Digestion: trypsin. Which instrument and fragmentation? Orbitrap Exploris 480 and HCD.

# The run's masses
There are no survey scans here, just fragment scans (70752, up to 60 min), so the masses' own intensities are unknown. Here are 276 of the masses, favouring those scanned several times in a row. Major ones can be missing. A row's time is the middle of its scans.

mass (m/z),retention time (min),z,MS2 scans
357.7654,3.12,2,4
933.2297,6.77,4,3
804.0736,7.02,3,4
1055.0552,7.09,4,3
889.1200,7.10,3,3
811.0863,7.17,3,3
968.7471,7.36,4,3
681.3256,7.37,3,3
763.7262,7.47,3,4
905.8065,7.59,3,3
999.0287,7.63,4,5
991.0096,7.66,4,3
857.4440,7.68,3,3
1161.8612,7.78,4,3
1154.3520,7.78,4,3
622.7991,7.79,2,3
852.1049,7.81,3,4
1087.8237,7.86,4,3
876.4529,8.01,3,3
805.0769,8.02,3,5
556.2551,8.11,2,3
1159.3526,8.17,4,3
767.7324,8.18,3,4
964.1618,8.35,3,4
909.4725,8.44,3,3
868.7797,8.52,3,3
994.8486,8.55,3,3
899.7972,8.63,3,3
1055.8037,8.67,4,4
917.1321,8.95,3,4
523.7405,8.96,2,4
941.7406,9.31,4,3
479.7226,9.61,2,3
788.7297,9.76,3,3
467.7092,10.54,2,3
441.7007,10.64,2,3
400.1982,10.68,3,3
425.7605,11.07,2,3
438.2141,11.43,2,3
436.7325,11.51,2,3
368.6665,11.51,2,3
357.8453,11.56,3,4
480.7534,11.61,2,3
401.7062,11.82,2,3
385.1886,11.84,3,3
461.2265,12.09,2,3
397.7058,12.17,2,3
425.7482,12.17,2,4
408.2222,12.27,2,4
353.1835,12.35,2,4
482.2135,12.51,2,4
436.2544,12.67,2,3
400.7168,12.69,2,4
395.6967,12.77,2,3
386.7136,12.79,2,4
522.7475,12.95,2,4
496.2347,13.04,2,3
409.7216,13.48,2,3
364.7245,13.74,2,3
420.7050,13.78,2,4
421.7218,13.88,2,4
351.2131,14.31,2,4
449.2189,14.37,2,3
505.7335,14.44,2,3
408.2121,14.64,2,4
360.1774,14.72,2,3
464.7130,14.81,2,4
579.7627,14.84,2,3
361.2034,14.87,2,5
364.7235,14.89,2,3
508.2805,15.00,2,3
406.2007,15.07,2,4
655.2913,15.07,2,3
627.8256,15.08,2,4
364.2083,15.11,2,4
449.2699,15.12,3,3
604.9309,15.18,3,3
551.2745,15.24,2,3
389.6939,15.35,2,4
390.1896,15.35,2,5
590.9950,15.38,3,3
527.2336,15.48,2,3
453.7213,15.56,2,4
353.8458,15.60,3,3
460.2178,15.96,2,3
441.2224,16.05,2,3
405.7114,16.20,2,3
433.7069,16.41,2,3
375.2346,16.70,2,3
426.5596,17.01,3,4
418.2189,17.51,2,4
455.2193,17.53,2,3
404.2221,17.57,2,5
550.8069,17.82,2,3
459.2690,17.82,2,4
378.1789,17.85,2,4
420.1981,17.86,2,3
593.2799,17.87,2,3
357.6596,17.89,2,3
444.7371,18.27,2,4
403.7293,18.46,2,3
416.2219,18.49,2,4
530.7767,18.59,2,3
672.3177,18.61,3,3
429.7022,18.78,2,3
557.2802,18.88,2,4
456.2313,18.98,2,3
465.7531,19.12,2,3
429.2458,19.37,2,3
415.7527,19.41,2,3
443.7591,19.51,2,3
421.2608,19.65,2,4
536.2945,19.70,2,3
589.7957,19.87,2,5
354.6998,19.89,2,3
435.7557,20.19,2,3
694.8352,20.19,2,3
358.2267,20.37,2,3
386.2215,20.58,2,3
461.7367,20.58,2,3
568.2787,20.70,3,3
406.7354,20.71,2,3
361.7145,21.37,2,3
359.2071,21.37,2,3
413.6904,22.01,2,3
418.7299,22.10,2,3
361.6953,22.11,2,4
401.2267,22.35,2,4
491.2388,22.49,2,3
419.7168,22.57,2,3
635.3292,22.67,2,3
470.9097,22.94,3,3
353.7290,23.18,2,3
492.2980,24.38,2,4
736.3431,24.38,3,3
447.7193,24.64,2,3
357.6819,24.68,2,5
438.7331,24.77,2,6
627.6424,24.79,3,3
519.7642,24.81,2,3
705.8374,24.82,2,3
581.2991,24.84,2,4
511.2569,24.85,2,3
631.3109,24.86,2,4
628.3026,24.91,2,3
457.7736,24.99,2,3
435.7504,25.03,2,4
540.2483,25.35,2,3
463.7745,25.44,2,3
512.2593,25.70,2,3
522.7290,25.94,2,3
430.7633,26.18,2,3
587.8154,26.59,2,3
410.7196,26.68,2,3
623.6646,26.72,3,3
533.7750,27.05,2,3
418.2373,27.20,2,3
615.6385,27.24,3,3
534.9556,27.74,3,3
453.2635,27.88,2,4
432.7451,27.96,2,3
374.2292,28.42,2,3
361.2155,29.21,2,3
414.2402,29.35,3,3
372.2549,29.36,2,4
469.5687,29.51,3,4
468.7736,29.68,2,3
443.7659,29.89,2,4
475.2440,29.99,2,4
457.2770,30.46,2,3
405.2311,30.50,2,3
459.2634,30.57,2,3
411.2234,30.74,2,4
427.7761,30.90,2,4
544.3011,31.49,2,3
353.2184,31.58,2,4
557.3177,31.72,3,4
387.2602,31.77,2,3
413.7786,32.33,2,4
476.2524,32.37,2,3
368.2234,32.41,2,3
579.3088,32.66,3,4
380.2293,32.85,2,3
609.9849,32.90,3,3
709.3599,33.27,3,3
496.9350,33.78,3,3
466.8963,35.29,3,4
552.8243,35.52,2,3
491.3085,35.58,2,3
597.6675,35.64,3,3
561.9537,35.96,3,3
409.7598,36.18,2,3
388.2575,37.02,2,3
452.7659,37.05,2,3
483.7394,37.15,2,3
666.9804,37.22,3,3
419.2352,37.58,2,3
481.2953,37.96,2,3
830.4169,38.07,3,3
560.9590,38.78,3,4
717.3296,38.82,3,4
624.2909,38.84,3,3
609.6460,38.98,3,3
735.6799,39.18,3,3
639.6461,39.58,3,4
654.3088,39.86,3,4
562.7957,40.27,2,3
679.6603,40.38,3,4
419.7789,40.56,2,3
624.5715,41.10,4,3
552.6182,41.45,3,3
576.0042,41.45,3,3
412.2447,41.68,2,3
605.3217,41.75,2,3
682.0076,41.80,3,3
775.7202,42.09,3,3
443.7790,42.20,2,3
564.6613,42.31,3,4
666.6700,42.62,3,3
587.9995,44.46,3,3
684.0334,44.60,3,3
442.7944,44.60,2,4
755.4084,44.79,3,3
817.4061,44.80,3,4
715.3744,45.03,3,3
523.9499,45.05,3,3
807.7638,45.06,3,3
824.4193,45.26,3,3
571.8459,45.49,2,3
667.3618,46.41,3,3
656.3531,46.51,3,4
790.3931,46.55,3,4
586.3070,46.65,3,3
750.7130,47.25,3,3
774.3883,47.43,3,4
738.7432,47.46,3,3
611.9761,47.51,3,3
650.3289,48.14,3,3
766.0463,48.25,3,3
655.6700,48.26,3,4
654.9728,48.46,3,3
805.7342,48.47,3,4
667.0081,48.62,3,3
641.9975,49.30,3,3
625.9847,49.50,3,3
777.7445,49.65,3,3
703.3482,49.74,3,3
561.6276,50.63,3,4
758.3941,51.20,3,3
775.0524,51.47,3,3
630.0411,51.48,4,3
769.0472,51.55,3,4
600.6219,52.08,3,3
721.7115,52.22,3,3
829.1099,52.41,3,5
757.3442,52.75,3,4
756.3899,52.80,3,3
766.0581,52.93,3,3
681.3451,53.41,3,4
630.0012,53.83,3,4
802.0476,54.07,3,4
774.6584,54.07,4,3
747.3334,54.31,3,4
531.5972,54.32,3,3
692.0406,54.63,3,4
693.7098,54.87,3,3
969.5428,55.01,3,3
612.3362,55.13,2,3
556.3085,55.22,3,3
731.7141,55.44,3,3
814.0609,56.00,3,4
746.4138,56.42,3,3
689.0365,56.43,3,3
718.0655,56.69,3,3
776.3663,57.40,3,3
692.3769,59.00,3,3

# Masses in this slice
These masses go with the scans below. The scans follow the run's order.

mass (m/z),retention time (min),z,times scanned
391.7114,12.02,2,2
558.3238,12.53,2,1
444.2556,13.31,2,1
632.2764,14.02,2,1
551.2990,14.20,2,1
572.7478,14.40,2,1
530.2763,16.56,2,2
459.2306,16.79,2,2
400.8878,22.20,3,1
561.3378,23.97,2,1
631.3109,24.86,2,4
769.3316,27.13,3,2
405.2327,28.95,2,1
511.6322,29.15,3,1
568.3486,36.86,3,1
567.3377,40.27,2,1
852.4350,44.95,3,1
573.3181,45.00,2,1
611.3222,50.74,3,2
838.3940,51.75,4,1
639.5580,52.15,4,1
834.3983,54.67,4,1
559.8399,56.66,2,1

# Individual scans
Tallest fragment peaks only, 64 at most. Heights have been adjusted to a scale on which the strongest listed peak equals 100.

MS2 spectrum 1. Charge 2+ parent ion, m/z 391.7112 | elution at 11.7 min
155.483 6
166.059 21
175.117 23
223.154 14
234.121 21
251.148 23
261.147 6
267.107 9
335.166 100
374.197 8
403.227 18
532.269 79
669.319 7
Candidate sequences:
1. LHQAGEK, probability 75%
Peak assignments:
| m/z | ion |
|---|---|
| 223.154 | a2 |
| 251.148 | b2 |
| 335.166 | y6²⁺ |
| 532.269 | y5 |
| 669.319 | y6 |

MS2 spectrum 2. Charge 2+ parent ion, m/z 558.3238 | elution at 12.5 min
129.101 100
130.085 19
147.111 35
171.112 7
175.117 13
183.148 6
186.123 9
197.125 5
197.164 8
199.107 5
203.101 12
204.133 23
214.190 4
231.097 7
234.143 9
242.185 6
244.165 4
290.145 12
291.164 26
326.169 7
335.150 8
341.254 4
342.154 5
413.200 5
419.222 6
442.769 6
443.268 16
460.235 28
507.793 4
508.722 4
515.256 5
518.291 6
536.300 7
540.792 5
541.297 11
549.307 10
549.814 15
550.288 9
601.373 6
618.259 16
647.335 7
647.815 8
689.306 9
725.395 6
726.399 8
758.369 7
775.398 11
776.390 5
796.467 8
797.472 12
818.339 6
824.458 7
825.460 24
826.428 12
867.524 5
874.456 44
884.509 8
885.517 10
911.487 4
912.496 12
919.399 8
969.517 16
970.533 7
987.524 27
Candidate sequences:
1. KIVQEVNSAK, probability 99%
Peak assignments:
| m/z | ion |
|---|---|
| 129.101 | y1-H2O |
| 130.085 | y1-NH3 |
| 147.111 | y1 |
| 214.190 | a2 |
| 242.185 | b2 |
| 291.164 | b5-NH3²⁺ |
| 341.254 | b3 |
| 419.222 | y4 |
| 518.291 | y5 |
| 549.307 | precursor-H2O²⁺ |
| 549.814 | precursor-NH3²⁺ |
| 647.335 | y6 |
| 758.369 | y7-NH3 |
| 775.398 | y7 |
| 874.456 | y8 |
| 969.517 | b9 |
| 987.524 | y9 |

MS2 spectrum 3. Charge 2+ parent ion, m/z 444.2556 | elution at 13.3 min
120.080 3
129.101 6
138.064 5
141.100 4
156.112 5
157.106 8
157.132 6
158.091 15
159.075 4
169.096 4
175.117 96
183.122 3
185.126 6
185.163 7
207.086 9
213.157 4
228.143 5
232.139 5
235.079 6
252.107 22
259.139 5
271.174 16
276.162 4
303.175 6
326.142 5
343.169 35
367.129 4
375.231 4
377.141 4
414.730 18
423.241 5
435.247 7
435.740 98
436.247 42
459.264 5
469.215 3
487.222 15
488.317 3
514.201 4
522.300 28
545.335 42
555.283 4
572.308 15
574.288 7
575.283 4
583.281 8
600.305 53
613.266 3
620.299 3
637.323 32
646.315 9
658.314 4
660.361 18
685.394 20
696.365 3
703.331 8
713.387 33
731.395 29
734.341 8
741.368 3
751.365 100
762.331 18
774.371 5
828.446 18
Candidate sequences:
1. RADGSIIR, probability 99%
Peak assignments:
| m/z | ion |
|---|---|
| 157.106 | y1-H2O |
| 158.091 | y1-NH3 |
| 175.117 | y1 |
| 228.143 | b2 |
| 271.174 | y2-NH3 |
| 326.142 | b3-NH3 |
| 343.169 | b3 |
| 435.247 | precursor-H2O²⁺ |
| 435.740 | precursor-NH3²⁺ |
| 469.215 | b5-H2O |
| 487.222 | b5 |
| 488.317 | y4 |
| 545.335 | y5 |
| 572.308 | a6 |
| 583.281 | b6-NH3 |
| 600.305 | b6 |
| 660.361 | y6 |
| 685.394 | a7 |
| 696.365 | b7-NH3 |
| 713.387 | b7 |
| 731.395 | y7 |

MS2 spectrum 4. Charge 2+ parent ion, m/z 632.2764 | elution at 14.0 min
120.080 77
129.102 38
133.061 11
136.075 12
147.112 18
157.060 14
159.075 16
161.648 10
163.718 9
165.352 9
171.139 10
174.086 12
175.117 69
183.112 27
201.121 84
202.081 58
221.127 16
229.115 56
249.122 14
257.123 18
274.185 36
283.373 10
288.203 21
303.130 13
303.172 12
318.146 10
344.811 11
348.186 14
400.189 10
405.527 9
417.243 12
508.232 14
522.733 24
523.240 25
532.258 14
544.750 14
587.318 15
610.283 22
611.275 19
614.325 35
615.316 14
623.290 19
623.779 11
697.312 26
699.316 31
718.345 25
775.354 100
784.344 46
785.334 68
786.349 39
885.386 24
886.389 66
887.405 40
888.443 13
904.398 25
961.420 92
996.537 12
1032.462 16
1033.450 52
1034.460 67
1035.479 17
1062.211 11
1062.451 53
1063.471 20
Candidate sequences:
1. SNTGEGGEDELR, probability 99%
Peak assignments:
| m/z | ion |
|---|---|
| 174.086 | a2 |
| 175.117 | y1 |
| 202.081 | b2 |
| 288.203 | y2 |
| 303.130 | b3 |
| 417.243 | y3 |
| 522.733 | y10-H2O²⁺ |
| 523.240 | y10-H2O²⁺+i |
| 718.345 | y6 |
| 775.354 | y7 |
| 886.389 | y8-H2O |
| 904.398 | y8 |
| 961.420 | y9 |
| 1062.451 | y10 |
Looks chimeric with: EVFTSSSSSSSR (2+, m/z 630.79): b2 229.115, y7 697.312, y8 784.344, y9 885.386, y10 1032.462

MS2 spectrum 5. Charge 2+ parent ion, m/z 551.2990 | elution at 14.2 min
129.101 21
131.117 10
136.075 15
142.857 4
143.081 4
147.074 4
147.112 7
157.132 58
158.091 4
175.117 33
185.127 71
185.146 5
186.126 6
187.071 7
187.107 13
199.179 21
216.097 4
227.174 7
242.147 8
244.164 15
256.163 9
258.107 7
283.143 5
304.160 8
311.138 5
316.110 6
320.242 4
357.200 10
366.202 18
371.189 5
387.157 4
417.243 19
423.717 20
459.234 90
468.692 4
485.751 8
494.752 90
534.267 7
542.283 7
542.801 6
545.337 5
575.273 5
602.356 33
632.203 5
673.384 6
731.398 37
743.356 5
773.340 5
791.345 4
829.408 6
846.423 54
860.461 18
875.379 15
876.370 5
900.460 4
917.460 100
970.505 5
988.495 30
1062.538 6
Candidate sequences:
1. LAADEGKLER, probability 99%
Peak assignments:
| m/z | ion |
|---|---|
| 143.081 | int(AA) |
| 157.132 | a2 |
| 158.091 | y1-NH3 |
| 175.117 | y1 |
| 185.127 | b2 |
| 187.071 | int(AD) |
| 256.163 | b3 |
| 258.107 | int(AAD) |
| 304.160 | y2 |
| 316.110 | int(ADE) |
| 357.200 | y6-H2O²⁺ |
| 366.202 | y6²⁺ |
| 371.189 | b4 |
| 417.243 | y3 |
| 423.717 | y7²⁺ |
| 459.234 | y8²⁺ |
| 485.751 | y9-H2O²⁺ |
| 494.752 | y9²⁺ |
| 542.283 | precursor-H2O²⁺ |
| 545.337 | y4 |
| 602.356 | y5 |
| 731.398 | y6 |
| 846.423 | y7 |
| 917.460 | y8 |
| 988.495 | y9 |

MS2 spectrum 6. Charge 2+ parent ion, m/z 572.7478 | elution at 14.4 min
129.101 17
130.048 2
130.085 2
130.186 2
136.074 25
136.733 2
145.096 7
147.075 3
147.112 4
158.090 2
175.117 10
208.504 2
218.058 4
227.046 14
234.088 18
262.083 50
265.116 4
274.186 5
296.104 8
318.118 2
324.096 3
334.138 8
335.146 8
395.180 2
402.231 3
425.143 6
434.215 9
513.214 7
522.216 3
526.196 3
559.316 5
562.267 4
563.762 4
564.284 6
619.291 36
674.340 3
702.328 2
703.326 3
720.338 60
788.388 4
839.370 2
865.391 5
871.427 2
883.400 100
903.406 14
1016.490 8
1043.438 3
Candidate sequences:
1. TC[Carbamidomethyl]YTGQVC[Carbamidomethyl]R, probability 99%
Peak assignments:
| m/z | ion |
|---|---|
| 136.074 | imm. Y |
| 158.090 | y1-NH3 |
| 175.117 | y1 |
| 234.088 | a2 |
| 262.083 | b2 |
| 265.116 | int(YT) |
| 296.104 | int(C[Carbamidomethyl]Y-CO) |
| 318.118 | y2-NH3 |
| 324.096 | int(C[Carbamidomethyl]Y) |
| 335.146 | y2 |
| 425.143 | b3 |
| 434.215 | y3 |
| 513.214 | y8-H2O²⁺ |
| 522.216 | y8²⁺ |
| 526.196 | b4 |
| 562.267 | y4 |
| 619.291 | y5 |
| 702.328 | y6-H2O |
| 720.338 | y6 |
| 865.391 | y7-H2O |
| 883.400 | y7 |
| 1043.438 | y8 |

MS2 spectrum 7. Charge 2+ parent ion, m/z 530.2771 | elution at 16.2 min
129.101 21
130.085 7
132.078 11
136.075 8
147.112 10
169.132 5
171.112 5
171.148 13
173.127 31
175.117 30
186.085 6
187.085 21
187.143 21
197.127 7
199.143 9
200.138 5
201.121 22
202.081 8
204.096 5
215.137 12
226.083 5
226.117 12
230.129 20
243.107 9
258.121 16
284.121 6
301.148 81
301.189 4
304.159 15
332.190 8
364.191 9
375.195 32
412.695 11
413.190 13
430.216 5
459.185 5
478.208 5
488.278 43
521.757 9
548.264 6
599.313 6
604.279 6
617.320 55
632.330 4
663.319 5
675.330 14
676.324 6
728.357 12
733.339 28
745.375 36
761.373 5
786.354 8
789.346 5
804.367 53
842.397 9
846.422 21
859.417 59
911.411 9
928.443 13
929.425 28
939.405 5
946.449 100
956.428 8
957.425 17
Candidate sequences:
1. ISNQELAER, probability 90%
2. LSNQELAER, probability 5%
Peak assignments for the first candidate:
| m/z | ion |
|---|---|
| 173.127 | a2 |
| 175.117 | y1 |
| 201.121 | b2 |
| 202.081 | int(SN) |
| 243.107 | int(NQ) |
| 304.159 | y2 |
| 375.195 | y3 |
| 430.216 | y7²⁺ |
| 488.278 | y4 |
| 521.757 | precursor-NH3²⁺ |
| 599.313 | y5-H2O |
| 617.320 | y5 |
| 728.357 | y6-NH3 |
| 745.375 | y6 |
| 842.397 | y7-NH3 |
| 859.417 | y7 |
| 928.443 | y8-H2O |
| 929.425 | y8-NH3 |
| 946.449 | y8 |

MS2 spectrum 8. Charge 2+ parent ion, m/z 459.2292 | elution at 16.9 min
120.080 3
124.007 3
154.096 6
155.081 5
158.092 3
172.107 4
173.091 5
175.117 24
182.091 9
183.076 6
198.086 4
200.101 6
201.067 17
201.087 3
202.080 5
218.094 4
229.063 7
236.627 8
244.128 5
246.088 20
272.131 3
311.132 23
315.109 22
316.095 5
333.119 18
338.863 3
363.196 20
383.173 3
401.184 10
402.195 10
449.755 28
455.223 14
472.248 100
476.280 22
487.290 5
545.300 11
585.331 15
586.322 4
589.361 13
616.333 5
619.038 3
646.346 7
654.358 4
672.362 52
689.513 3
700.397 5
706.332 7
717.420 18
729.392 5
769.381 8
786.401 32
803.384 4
Candidate sequences:
1. MNSLPAER, probability 99%
Peak assignments:
| m/z | ion |
|---|---|
| 158.092 | y1-NH3 |
| 175.117 | y1 |
| 202.080 | int(NS) |
| 218.094 | a2 |
| 229.063 | b2-NH3 |
| 236.627 | y4²⁺ |
| 246.088 | b2 |
| 315.109 | b3-H2O |
| 316.095 | b3-NH3 |
| 333.119 | b3 |
| 455.223 | y4-NH3 |
| 472.248 | y4 |
| 585.331 | y5 |
| 672.362 | y6 |
| 769.381 | y7-NH3 |
| 786.401 | y7 |
Looks chimeric with: QAQLITSR (2+, m/z 458.76): b2 200.101, y3 363.196, y4 476.280, y5 589.361, y6 717.420

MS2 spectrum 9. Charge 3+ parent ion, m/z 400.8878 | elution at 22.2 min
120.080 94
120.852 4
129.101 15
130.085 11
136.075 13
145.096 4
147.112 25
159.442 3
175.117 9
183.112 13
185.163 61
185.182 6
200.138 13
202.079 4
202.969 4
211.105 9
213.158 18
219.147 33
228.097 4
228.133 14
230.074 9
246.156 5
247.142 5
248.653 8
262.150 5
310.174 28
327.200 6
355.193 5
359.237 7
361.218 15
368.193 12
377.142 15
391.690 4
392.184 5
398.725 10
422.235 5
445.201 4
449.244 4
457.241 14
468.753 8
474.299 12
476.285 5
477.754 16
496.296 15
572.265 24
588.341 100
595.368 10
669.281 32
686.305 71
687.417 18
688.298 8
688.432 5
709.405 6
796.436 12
Candidate sequences:
1. FVGTSNVHLAR, probability 99%
Peak assignments:
| m/z | ion |
|---|---|
| 120.080 | imm. F |
| 175.117 | y1 |
| 219.147 | a2 |
| 246.156 | y2 |
| 247.142 | b2 |
| 248.653 | y4²⁺ |
| 359.237 | y3 |
| 398.725 | y7²⁺ |
| 449.244 | y8²⁺ |
| 468.753 | y9-H2O²⁺ |
| 477.754 | y9²⁺ |
| 496.296 | y4 |
| 595.368 | y5 |
| 709.405 | y6 |
| 796.436 | y7 |

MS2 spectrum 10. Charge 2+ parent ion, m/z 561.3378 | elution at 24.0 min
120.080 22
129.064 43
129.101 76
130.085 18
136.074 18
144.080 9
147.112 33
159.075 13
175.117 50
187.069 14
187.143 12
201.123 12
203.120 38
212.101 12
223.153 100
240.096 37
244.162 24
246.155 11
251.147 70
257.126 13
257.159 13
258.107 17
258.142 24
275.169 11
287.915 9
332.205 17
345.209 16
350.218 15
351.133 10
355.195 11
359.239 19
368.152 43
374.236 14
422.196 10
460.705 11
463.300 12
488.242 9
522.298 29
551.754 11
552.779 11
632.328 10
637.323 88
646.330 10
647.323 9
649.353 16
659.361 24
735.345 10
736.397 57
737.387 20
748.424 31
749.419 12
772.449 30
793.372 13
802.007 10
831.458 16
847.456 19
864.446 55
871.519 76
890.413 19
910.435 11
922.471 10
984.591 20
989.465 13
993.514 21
Candidate sequences:
1. HLVIGEVVQK, probability 50%
2. HIVIGEVVQK, probability 50%
Peak assignments for the first candidate:
| m/z | ion |
|---|---|
| 129.101 | y1-H2O |
| 130.085 | y1-NH3 |
| 147.112 | y1 |
| 223.153 | a2 |
| 251.147 | b2 |
| 257.159 | y2-H2O |
| 258.142 | y2-NH3 |
| 275.169 | y2 |
| 332.205 | b3-H2O |
| 350.218 | b3 |
| 374.236 | y3 |
| 463.300 | b4 |
| 649.353 | b6 |
| 659.361 | y6 |
| 748.424 | b7 |
| 772.449 | y7 |
| 871.519 | y8 |
| 984.591 | y9 |

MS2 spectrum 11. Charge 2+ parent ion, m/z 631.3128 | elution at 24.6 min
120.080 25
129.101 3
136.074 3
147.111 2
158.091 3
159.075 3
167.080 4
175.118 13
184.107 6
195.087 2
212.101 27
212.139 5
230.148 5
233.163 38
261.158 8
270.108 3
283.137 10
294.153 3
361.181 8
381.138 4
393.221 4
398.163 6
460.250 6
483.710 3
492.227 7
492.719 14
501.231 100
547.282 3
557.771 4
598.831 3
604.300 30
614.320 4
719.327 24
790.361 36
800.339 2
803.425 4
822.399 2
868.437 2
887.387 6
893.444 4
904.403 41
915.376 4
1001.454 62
Candidate sequences:
1. FLPNADGSVGQ[Deamidated]R, probability 98%
Peak assignments:
| m/z | ion |
|---|---|
| 120.080 | imm. F |
| 158.091 | y1-NH3 |
| 175.118 | y1 |
| 184.107 | int(PN-CO) |
| 212.101 | int(PN) |
| 233.163 | a2 |
| 261.158 | b2 |
| 283.137 | int(PNA) |
| 361.181 | y3 |
| 398.163 | int(PNAD) |
| 460.250 | y4 |
| 492.227 | y10-H2O²⁺ |
| 492.719 | y10-NH3²⁺ |
| 501.231 | y10²⁺ |
| 547.282 | y5 |
| 557.771 | y11²⁺ |
| 604.300 | y6 |
| 719.327 | y7 |
| 790.361 | y8 |
| 887.387 | y9-NH3 |
| 904.403 | y9 |
| 1001.454 | y10 |

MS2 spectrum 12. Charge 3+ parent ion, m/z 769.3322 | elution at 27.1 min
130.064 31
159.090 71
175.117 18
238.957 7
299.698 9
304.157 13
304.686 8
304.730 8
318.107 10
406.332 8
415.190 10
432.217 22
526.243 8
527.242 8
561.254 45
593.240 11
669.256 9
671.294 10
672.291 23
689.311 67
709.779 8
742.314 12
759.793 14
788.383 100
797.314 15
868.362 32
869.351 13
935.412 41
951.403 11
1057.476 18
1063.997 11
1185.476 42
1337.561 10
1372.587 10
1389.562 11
Candidate sequences:
1. MGEVHDGAATTDWM[Oxidation]VQEQER, probability 99%
Peak assignments:
| m/z | ion |
|---|---|
| 159.090 | imm. W |
| 175.117 | y1 |
| 304.157 | y2 |
| 318.107 | b3 |
| 415.190 | y3-NH3 |
| 432.217 | y3 |
| 561.254 | y4 |
| 593.240 | b12²⁺ |
| 669.256 | b6 |
| 671.294 | y5-H2O |
| 672.291 | y5-NH3 |
| 689.311 | y5 |
| 759.793 | b14²⁺ |
| 788.383 | y6 |
| 797.314 | b8 |
| 868.362 | b9 |
| 935.412 | y7 |
| 1185.476 | b12 |
| 1337.561 | y10 |

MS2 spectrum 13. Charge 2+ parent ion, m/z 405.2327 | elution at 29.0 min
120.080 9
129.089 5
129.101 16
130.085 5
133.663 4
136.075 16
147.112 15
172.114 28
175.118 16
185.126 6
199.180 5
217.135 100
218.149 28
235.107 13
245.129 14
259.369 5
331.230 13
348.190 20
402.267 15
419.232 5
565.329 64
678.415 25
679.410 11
Candidate sequences:
1. MLYALAK, probability 99%
Peak assignments:
| m/z | ion |
|---|---|
| 129.101 | y1-H2O |
| 130.085 | y1-NH3 |
| 136.075 | imm. Y |
| 147.112 | y1 |
| 185.126 | int(AL) |
| 217.135 | a2 |
| 218.149 | y2 |
| 235.107 | int(YA) |
| 245.129 | b2 |
| 331.230 | y3 |
| 348.190 | int(LYA) |
| 402.267 | y4 |
| 565.329 | y5 |
| 678.415 | y6 |

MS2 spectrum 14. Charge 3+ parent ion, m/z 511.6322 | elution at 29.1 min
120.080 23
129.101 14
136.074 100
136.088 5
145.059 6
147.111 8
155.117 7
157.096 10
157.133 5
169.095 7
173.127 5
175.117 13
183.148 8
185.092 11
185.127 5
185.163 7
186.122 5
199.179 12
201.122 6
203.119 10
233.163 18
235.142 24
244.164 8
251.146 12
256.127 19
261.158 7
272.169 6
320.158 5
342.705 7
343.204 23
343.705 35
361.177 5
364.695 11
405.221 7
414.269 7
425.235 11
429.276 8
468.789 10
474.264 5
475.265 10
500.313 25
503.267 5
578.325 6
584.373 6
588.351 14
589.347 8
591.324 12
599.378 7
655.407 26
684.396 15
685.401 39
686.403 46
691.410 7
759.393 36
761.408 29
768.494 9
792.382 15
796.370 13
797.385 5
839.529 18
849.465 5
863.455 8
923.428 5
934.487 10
Candidate sequences:
1. LHLVDLN[Deamidated]GAVAGKPK, probability 85%
Peak assignments:
| m/z | ion |
|---|---|
| 129.101 | y1-H2O |
| 147.111 | y1 |
| 244.164 | y2 |
| 251.146 | b2 |
| 429.276 | y4 |
| 500.313 | y5 |
| 578.325 | b5 |
| 599.378 | y6 |
| 691.410 | b6 |
| 863.455 | b8 |
| 934.487 | b9 |

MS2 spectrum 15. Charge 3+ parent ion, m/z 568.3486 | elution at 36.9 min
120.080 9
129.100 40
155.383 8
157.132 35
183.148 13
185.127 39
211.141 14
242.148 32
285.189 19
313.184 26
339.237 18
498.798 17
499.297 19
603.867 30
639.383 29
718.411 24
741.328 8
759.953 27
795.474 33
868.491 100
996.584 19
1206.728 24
Candidate sequences:
1. IAGALAPIKPGNALQLR, probability 99%
Peak assignments:
| m/z | ion |
|---|---|
| 157.132 | a2 |
| 183.148 | int(PI-CO) |
| 185.127 | b2 |
| 211.141 | int(PI) |
| 242.148 | b3 |
| 285.189 | a4 |
| 313.184 | b4 |
| 339.237 | int(PIK) |
| 498.798 | y9²⁺ |
| 499.297 | y9²⁺+i |
| 603.867 | y11²⁺ |
| 639.383 | y12²⁺ |
| 759.953 | y15²⁺ |
| 795.474 | y16²⁺ |
| 868.491 | y8 |
| 996.584 | y9 |
| 1206.728 | y11 |

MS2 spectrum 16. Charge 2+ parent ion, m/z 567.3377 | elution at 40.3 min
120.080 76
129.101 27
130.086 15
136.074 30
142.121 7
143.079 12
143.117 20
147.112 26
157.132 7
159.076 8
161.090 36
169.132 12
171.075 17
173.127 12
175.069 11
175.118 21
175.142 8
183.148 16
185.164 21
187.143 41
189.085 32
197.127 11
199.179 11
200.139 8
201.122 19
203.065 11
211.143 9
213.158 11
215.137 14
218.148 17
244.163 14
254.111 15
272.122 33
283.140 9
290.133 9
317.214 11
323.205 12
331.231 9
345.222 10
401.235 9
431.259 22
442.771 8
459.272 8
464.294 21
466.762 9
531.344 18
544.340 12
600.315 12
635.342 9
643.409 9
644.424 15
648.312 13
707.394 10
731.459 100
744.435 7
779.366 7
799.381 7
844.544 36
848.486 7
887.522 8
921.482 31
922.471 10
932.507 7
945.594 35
Candidate sequences:
1. TSTISISLLAK, probability 90%
Peak assignments:
| m/z | ion |
|---|---|
| 129.101 | y1-H2O |
| 130.086 | y1-NH3 |
| 147.112 | y1 |
| 161.090 | a2 |
| 171.075 | b2-H2O |
| 189.085 | b2 |
| 200.139 | y2-H2O |
| 201.122 | y2-NH3 |
| 218.148 | y2 |
| 272.122 | b3-H2O |
| 290.133 | b3 |
| 331.231 | y3 |
| 401.235 | int(ISIS) |
| 464.294 | y9-H2O²⁺ |
| 531.344 | y5 |
| 644.424 | y6 |
| 731.459 | y7 |
| 844.544 | y8 |
| 945.594 | y9 |

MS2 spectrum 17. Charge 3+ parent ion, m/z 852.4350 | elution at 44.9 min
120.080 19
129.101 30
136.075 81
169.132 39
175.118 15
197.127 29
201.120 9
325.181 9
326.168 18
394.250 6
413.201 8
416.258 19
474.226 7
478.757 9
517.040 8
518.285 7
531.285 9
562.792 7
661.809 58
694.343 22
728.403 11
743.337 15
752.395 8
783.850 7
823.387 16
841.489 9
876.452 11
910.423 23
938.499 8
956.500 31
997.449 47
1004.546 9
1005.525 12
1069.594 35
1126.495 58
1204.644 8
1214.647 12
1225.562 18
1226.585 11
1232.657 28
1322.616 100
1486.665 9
Candidate sequences:
1. EVKPQVFAGLYPVESSEYDQLR via the M+1 peak, probability 99%
Peak assignments:
| m/z | ion |
|---|---|
| 120.080 | imm. F |
| 136.075 | imm. Y |
| 169.132 | int(PV-CO) |
| 175.118 | y1 |
| 197.127 | int(PV) |
| 201.120 | a2 |
| 326.168 | int(PVE) |
| 413.201 | int(PVES) |
| 416.258 | y3 |
| 478.757 | b9²⁺ |
| 531.285 | y4 |
| 661.809 | y11²⁺ |
| 694.343 | y5 |
| 743.337 | y12²⁺ |
| 823.387 | y6 |
| 910.423 | y7 |
| 938.499 | b9-H2O |
| 997.449 | y8 |
| 1069.594 | b10 |
| 1126.495 | y9 |
| 1214.647 | b11-H2O |
| 1225.562 | y10 |
| 1232.657 | b11 |
| 1322.616 | y11 |

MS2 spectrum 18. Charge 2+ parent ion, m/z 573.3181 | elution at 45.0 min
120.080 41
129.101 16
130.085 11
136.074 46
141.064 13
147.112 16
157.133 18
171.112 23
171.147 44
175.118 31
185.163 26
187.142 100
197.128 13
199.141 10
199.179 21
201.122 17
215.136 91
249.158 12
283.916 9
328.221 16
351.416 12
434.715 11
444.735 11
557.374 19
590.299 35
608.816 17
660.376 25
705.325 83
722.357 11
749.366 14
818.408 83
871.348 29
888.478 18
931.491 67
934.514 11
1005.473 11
Candidate sequences:
1. TLLLDGNPFR, probability 90%
Peak assignments:
| m/z | ion |
|---|---|
| 120.080 | imm. F |
| 175.118 | y1 |
| 187.142 | a2 |
| 197.128 | b2-H2O |
| 215.136 | b2 |
| 328.221 | b3 |
| 590.299 | y5 |
| 705.325 | y6 |
| 818.408 | y7 |
| 931.491 | y8 |

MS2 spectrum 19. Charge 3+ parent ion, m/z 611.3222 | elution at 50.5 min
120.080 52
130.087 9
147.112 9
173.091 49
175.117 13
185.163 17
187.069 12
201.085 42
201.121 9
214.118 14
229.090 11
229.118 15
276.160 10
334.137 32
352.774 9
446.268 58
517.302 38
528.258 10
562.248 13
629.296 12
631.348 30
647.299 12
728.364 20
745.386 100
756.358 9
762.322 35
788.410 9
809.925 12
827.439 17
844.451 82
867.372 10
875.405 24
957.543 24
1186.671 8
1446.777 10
Candidate sequences:
1. AEFGEIDILVNNAGITR, probability 99%
Peak assignments:
| m/z | ion |
|---|---|
| 120.080 | imm. F |
| 173.091 | a2 |
| 175.117 | y1 |
| 187.069 | int(GE) |
| 201.085 | b2 |
| 201.121 | int(ID-CO) |
| 214.118 | int(VN) |
| 229.090 | int(NN) |
| 229.118 | int(ID) |
| 276.160 | y2 |
| 334.137 | int(EFG) |
| 446.268 | y4 |
| 517.302 | y5 |
| 629.296 | b6-H2O |
| 631.348 | y6 |
| 647.299 | b6 |
| 728.364 | y7-NH3 |
| 745.386 | y7 |
| 762.322 | b7 |
| 827.439 | y8-NH3 |
| 844.451 | y8 |
| 875.405 | b8 |
| 957.543 | y9 |

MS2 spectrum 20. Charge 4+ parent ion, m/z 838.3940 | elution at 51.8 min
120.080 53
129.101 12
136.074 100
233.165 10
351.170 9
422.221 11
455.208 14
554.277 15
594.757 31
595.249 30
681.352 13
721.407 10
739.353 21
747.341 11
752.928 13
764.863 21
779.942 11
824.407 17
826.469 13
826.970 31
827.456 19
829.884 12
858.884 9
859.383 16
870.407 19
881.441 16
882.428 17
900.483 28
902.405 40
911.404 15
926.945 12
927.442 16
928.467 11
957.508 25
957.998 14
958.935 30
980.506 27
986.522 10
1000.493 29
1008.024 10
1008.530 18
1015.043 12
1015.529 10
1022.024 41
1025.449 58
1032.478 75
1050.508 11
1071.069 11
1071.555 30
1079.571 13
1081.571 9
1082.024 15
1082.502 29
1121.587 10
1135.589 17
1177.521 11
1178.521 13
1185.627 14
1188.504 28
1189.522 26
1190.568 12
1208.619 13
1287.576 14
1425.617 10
Candidate sequences:
1. VPEEVGGAGDNYVFLSSMIHAHADDLFQGM[Oxidation]K, probability 85%
Peak assignments:
| m/z | ion |
|---|---|
| 120.080 | imm. F |
| 129.101 | y1-H2O |
| 136.074 | imm. Y |
| 351.170 | y3 |
| 455.208 | b4 |
| 554.277 | b5 |
| 739.353 | b8 |
| 858.884 | y15²⁺ |
| 859.383 | y15²⁺+i |
| 870.407 | y16-CH4SO²⁺ |
| 902.405 | y16²⁺ |
| 911.404 | b10 |
| 926.945 | y17-CH4SO²⁺ |
| 927.442 | y17-CH4SO²⁺+i |
| 958.935 | y17²⁺ |
| 1025.449 | b11 |
| 1032.478 | y18²⁺ |
| 1082.024 | y19²⁺ |
| 1177.521 | y10 |
| 1178.521 | y10+i |
| 1188.504 | b12 |
| 1287.576 | b13 |

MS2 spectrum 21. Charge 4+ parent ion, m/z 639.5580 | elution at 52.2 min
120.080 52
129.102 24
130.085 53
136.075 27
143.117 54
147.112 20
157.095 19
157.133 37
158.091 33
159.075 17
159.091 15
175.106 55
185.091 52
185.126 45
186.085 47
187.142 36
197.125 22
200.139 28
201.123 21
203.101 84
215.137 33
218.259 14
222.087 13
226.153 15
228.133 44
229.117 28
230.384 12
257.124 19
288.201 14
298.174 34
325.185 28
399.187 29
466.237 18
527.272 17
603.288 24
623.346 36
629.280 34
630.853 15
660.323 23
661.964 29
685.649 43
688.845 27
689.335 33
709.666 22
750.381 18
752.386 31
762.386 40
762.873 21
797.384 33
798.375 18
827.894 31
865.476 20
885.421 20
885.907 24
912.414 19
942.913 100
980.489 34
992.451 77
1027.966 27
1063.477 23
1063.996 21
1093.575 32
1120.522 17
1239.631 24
Candidate sequences:
1. TTLNAAVDDMFHTLIDHGHYQR, probability 99%
Peak assignments:
| m/z | ion |
|---|---|
| 120.080 | imm. F |
| 136.075 | imm. Y |
| 158.091 | y1-NH3 |
| 175.106 | a2 |
| 185.091 | b2-H2O |
| 186.085 | int(NA) |
| 187.142 | int(TL-CO) |
| 197.125 | int(TL-H2O) |
| 200.139 | int(LN-CO) |
| 201.123 | int(ID-CO) |
| 203.101 | b2 |
| 215.137 | int(TL) |
| 228.133 | int(LN) |
| 229.117 | int(ID) |
| 257.124 | int(NAA) |
| 298.174 | b3-H2O |
| 399.187 | y6²⁺ |
| 466.237 | y3 |
| 603.288 | y4 |
| 660.323 | y5 |
| 661.964 | y16³⁺ |
| 685.649 | y17³⁺ |
| 688.845 | y11²⁺ |
| 762.386 | y12²⁺ |
| 797.384 | y6 |
| 827.894 | y13²⁺ |
| 885.421 | y14²⁺ |
| 912.414 | y7 |
| 942.913 | y15²⁺ |
| 992.451 | y16²⁺ |
| 1027.966 | y17²⁺ |
| 1063.477 | y18²⁺ |
| 1120.522 | y19²⁺ |
| 1239.631 | y10 |

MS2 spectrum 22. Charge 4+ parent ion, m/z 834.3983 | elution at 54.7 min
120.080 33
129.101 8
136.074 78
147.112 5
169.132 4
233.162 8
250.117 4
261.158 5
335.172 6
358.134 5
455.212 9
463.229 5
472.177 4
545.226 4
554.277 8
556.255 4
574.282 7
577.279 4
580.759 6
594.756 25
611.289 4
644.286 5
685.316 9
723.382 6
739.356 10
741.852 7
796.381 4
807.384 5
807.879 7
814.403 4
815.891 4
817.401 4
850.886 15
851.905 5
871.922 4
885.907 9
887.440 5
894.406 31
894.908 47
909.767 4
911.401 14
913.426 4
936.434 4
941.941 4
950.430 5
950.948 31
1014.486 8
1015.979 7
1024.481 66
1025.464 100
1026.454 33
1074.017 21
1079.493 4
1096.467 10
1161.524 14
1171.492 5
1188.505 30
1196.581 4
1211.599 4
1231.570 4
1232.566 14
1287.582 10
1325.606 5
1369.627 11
Compared with scan 20, the neutral mass is about 15.98 Da lighter. The peaks in common include that scan's b4, b5, b8, b10, b11, b12 and b13. Moved by the same mass, divided by the ion's charge: scan 20's y10 to 1161.524, y15²⁺ to 850.886, y16²⁺ to 894.406, y17²⁺ to 950.948, y19²⁺ to 1074.017.
Candidate sequences:
1. VPEEVGGAGDNYVFLSSMIHAHADDLFQGMK, probability 90%
Peak assignments:
| m/z | ion |
|---|---|
| 120.080 | imm. F |
| 129.101 | y1-H2O |
| 136.074 | imm. Y |
| 147.112 | y1 |
| 169.132 | a2 |
| 233.162 | int(FL-CO) |
| 261.158 | int(FL) |
| 335.172 | y3 |
| 358.134 | int(AGDN) |
| 455.212 | b4 |
| 463.229 | y4 |
| 554.277 | b5 |
| 611.289 | b6 |
| 685.316 | y12²⁺ |
| 723.382 | y6 |
| 739.356 | b8 |
| 741.852 | y13²⁺ |
| 796.381 | b9 |
| 807.384 | y14²⁺ |
| 807.879 | y14²⁺+i |
| 850.886 | y15²⁺ |
| 885.907 | y16-NH3²⁺ |
| 894.406 | y16²⁺ |
| 894.908 | y16²⁺+i |
| 911.401 | b10 |
| 941.941 | y17-H2O²⁺ |
| 950.948 | y17²⁺ |
| 1015.979 | y18-NH3²⁺ |
| 1024.481 | y9 |
| 1025.464 | b11 |
| 1074.017 | y19²⁺ |
| 1161.524 | y10 |
| 1171.492 | b12-NH3 |
| 1188.505 | b12 |
| 1232.566 | y11 |
| 1287.582 | b13 |
| 1325.606 | y24-NH3²⁺ |
| 1369.627 | y12 |

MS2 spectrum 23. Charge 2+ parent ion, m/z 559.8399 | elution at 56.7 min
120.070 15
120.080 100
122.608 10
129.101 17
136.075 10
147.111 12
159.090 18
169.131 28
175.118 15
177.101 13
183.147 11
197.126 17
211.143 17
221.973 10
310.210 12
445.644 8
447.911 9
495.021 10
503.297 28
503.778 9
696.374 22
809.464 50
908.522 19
Candidate sequences:
1. LPVLNFIFR, probability 99%
Peak assignments:
| m/z | ion |
|---|---|
| 120.080 | imm. F |
| 169.131 | int(PV-CO) |
| 175.118 | y1 |
| 183.147 | a2 |
| 197.126 | int(PV) |
| 211.143 | b2 |
| 310.210 | b3 |
| 503.297 | y8²⁺ |
| 696.374 | y5 |
| 809.464 | y6 |
| 908.522 | y7 |

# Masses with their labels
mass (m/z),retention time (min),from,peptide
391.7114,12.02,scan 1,LHQAGEK (uncertain)
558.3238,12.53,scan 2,KIVQEVNSAK
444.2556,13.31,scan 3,RADGSIIR
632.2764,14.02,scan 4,SNTGEGGEDELR
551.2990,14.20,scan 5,LAADEGKLER
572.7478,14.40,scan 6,TC[Carbamidomethyl]YTGQVC[Carbamidomethyl]R
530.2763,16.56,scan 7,ISNQELAER
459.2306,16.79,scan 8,MNSLPAER
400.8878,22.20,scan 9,FVGTSNVHLAR
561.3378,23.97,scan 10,HLVIGEVVQK (I or L uncertain)
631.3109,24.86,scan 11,FLPNADGSVGQ[Deamidated]R
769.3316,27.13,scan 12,MGEVHDGAATTDWM[Oxidation]VQEQER
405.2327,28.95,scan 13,MLYALAK
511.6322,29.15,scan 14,LHLVDLN[Deamidated]GAVAGKPK
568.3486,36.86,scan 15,IAGALAPIKPGNALQLR
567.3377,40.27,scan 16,TSTISISLLAK
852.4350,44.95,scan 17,EVKPQVFAGLYPVESSEYDQLR via the M+1 peak
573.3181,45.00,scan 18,TLLLDGNPFR
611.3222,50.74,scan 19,AEFGEIDILVNNAGITR
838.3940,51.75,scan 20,VPEEVGGAGDNYVFLSSMIHAHADDLFQGM[Oxidation]K
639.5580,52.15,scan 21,TTLNAAVDDMFHTLIDHGHYQR
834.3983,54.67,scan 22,VPEEVGGAGDNYVFLSSMIHAHADDLFQGMK
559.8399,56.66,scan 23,LPVLNFIFR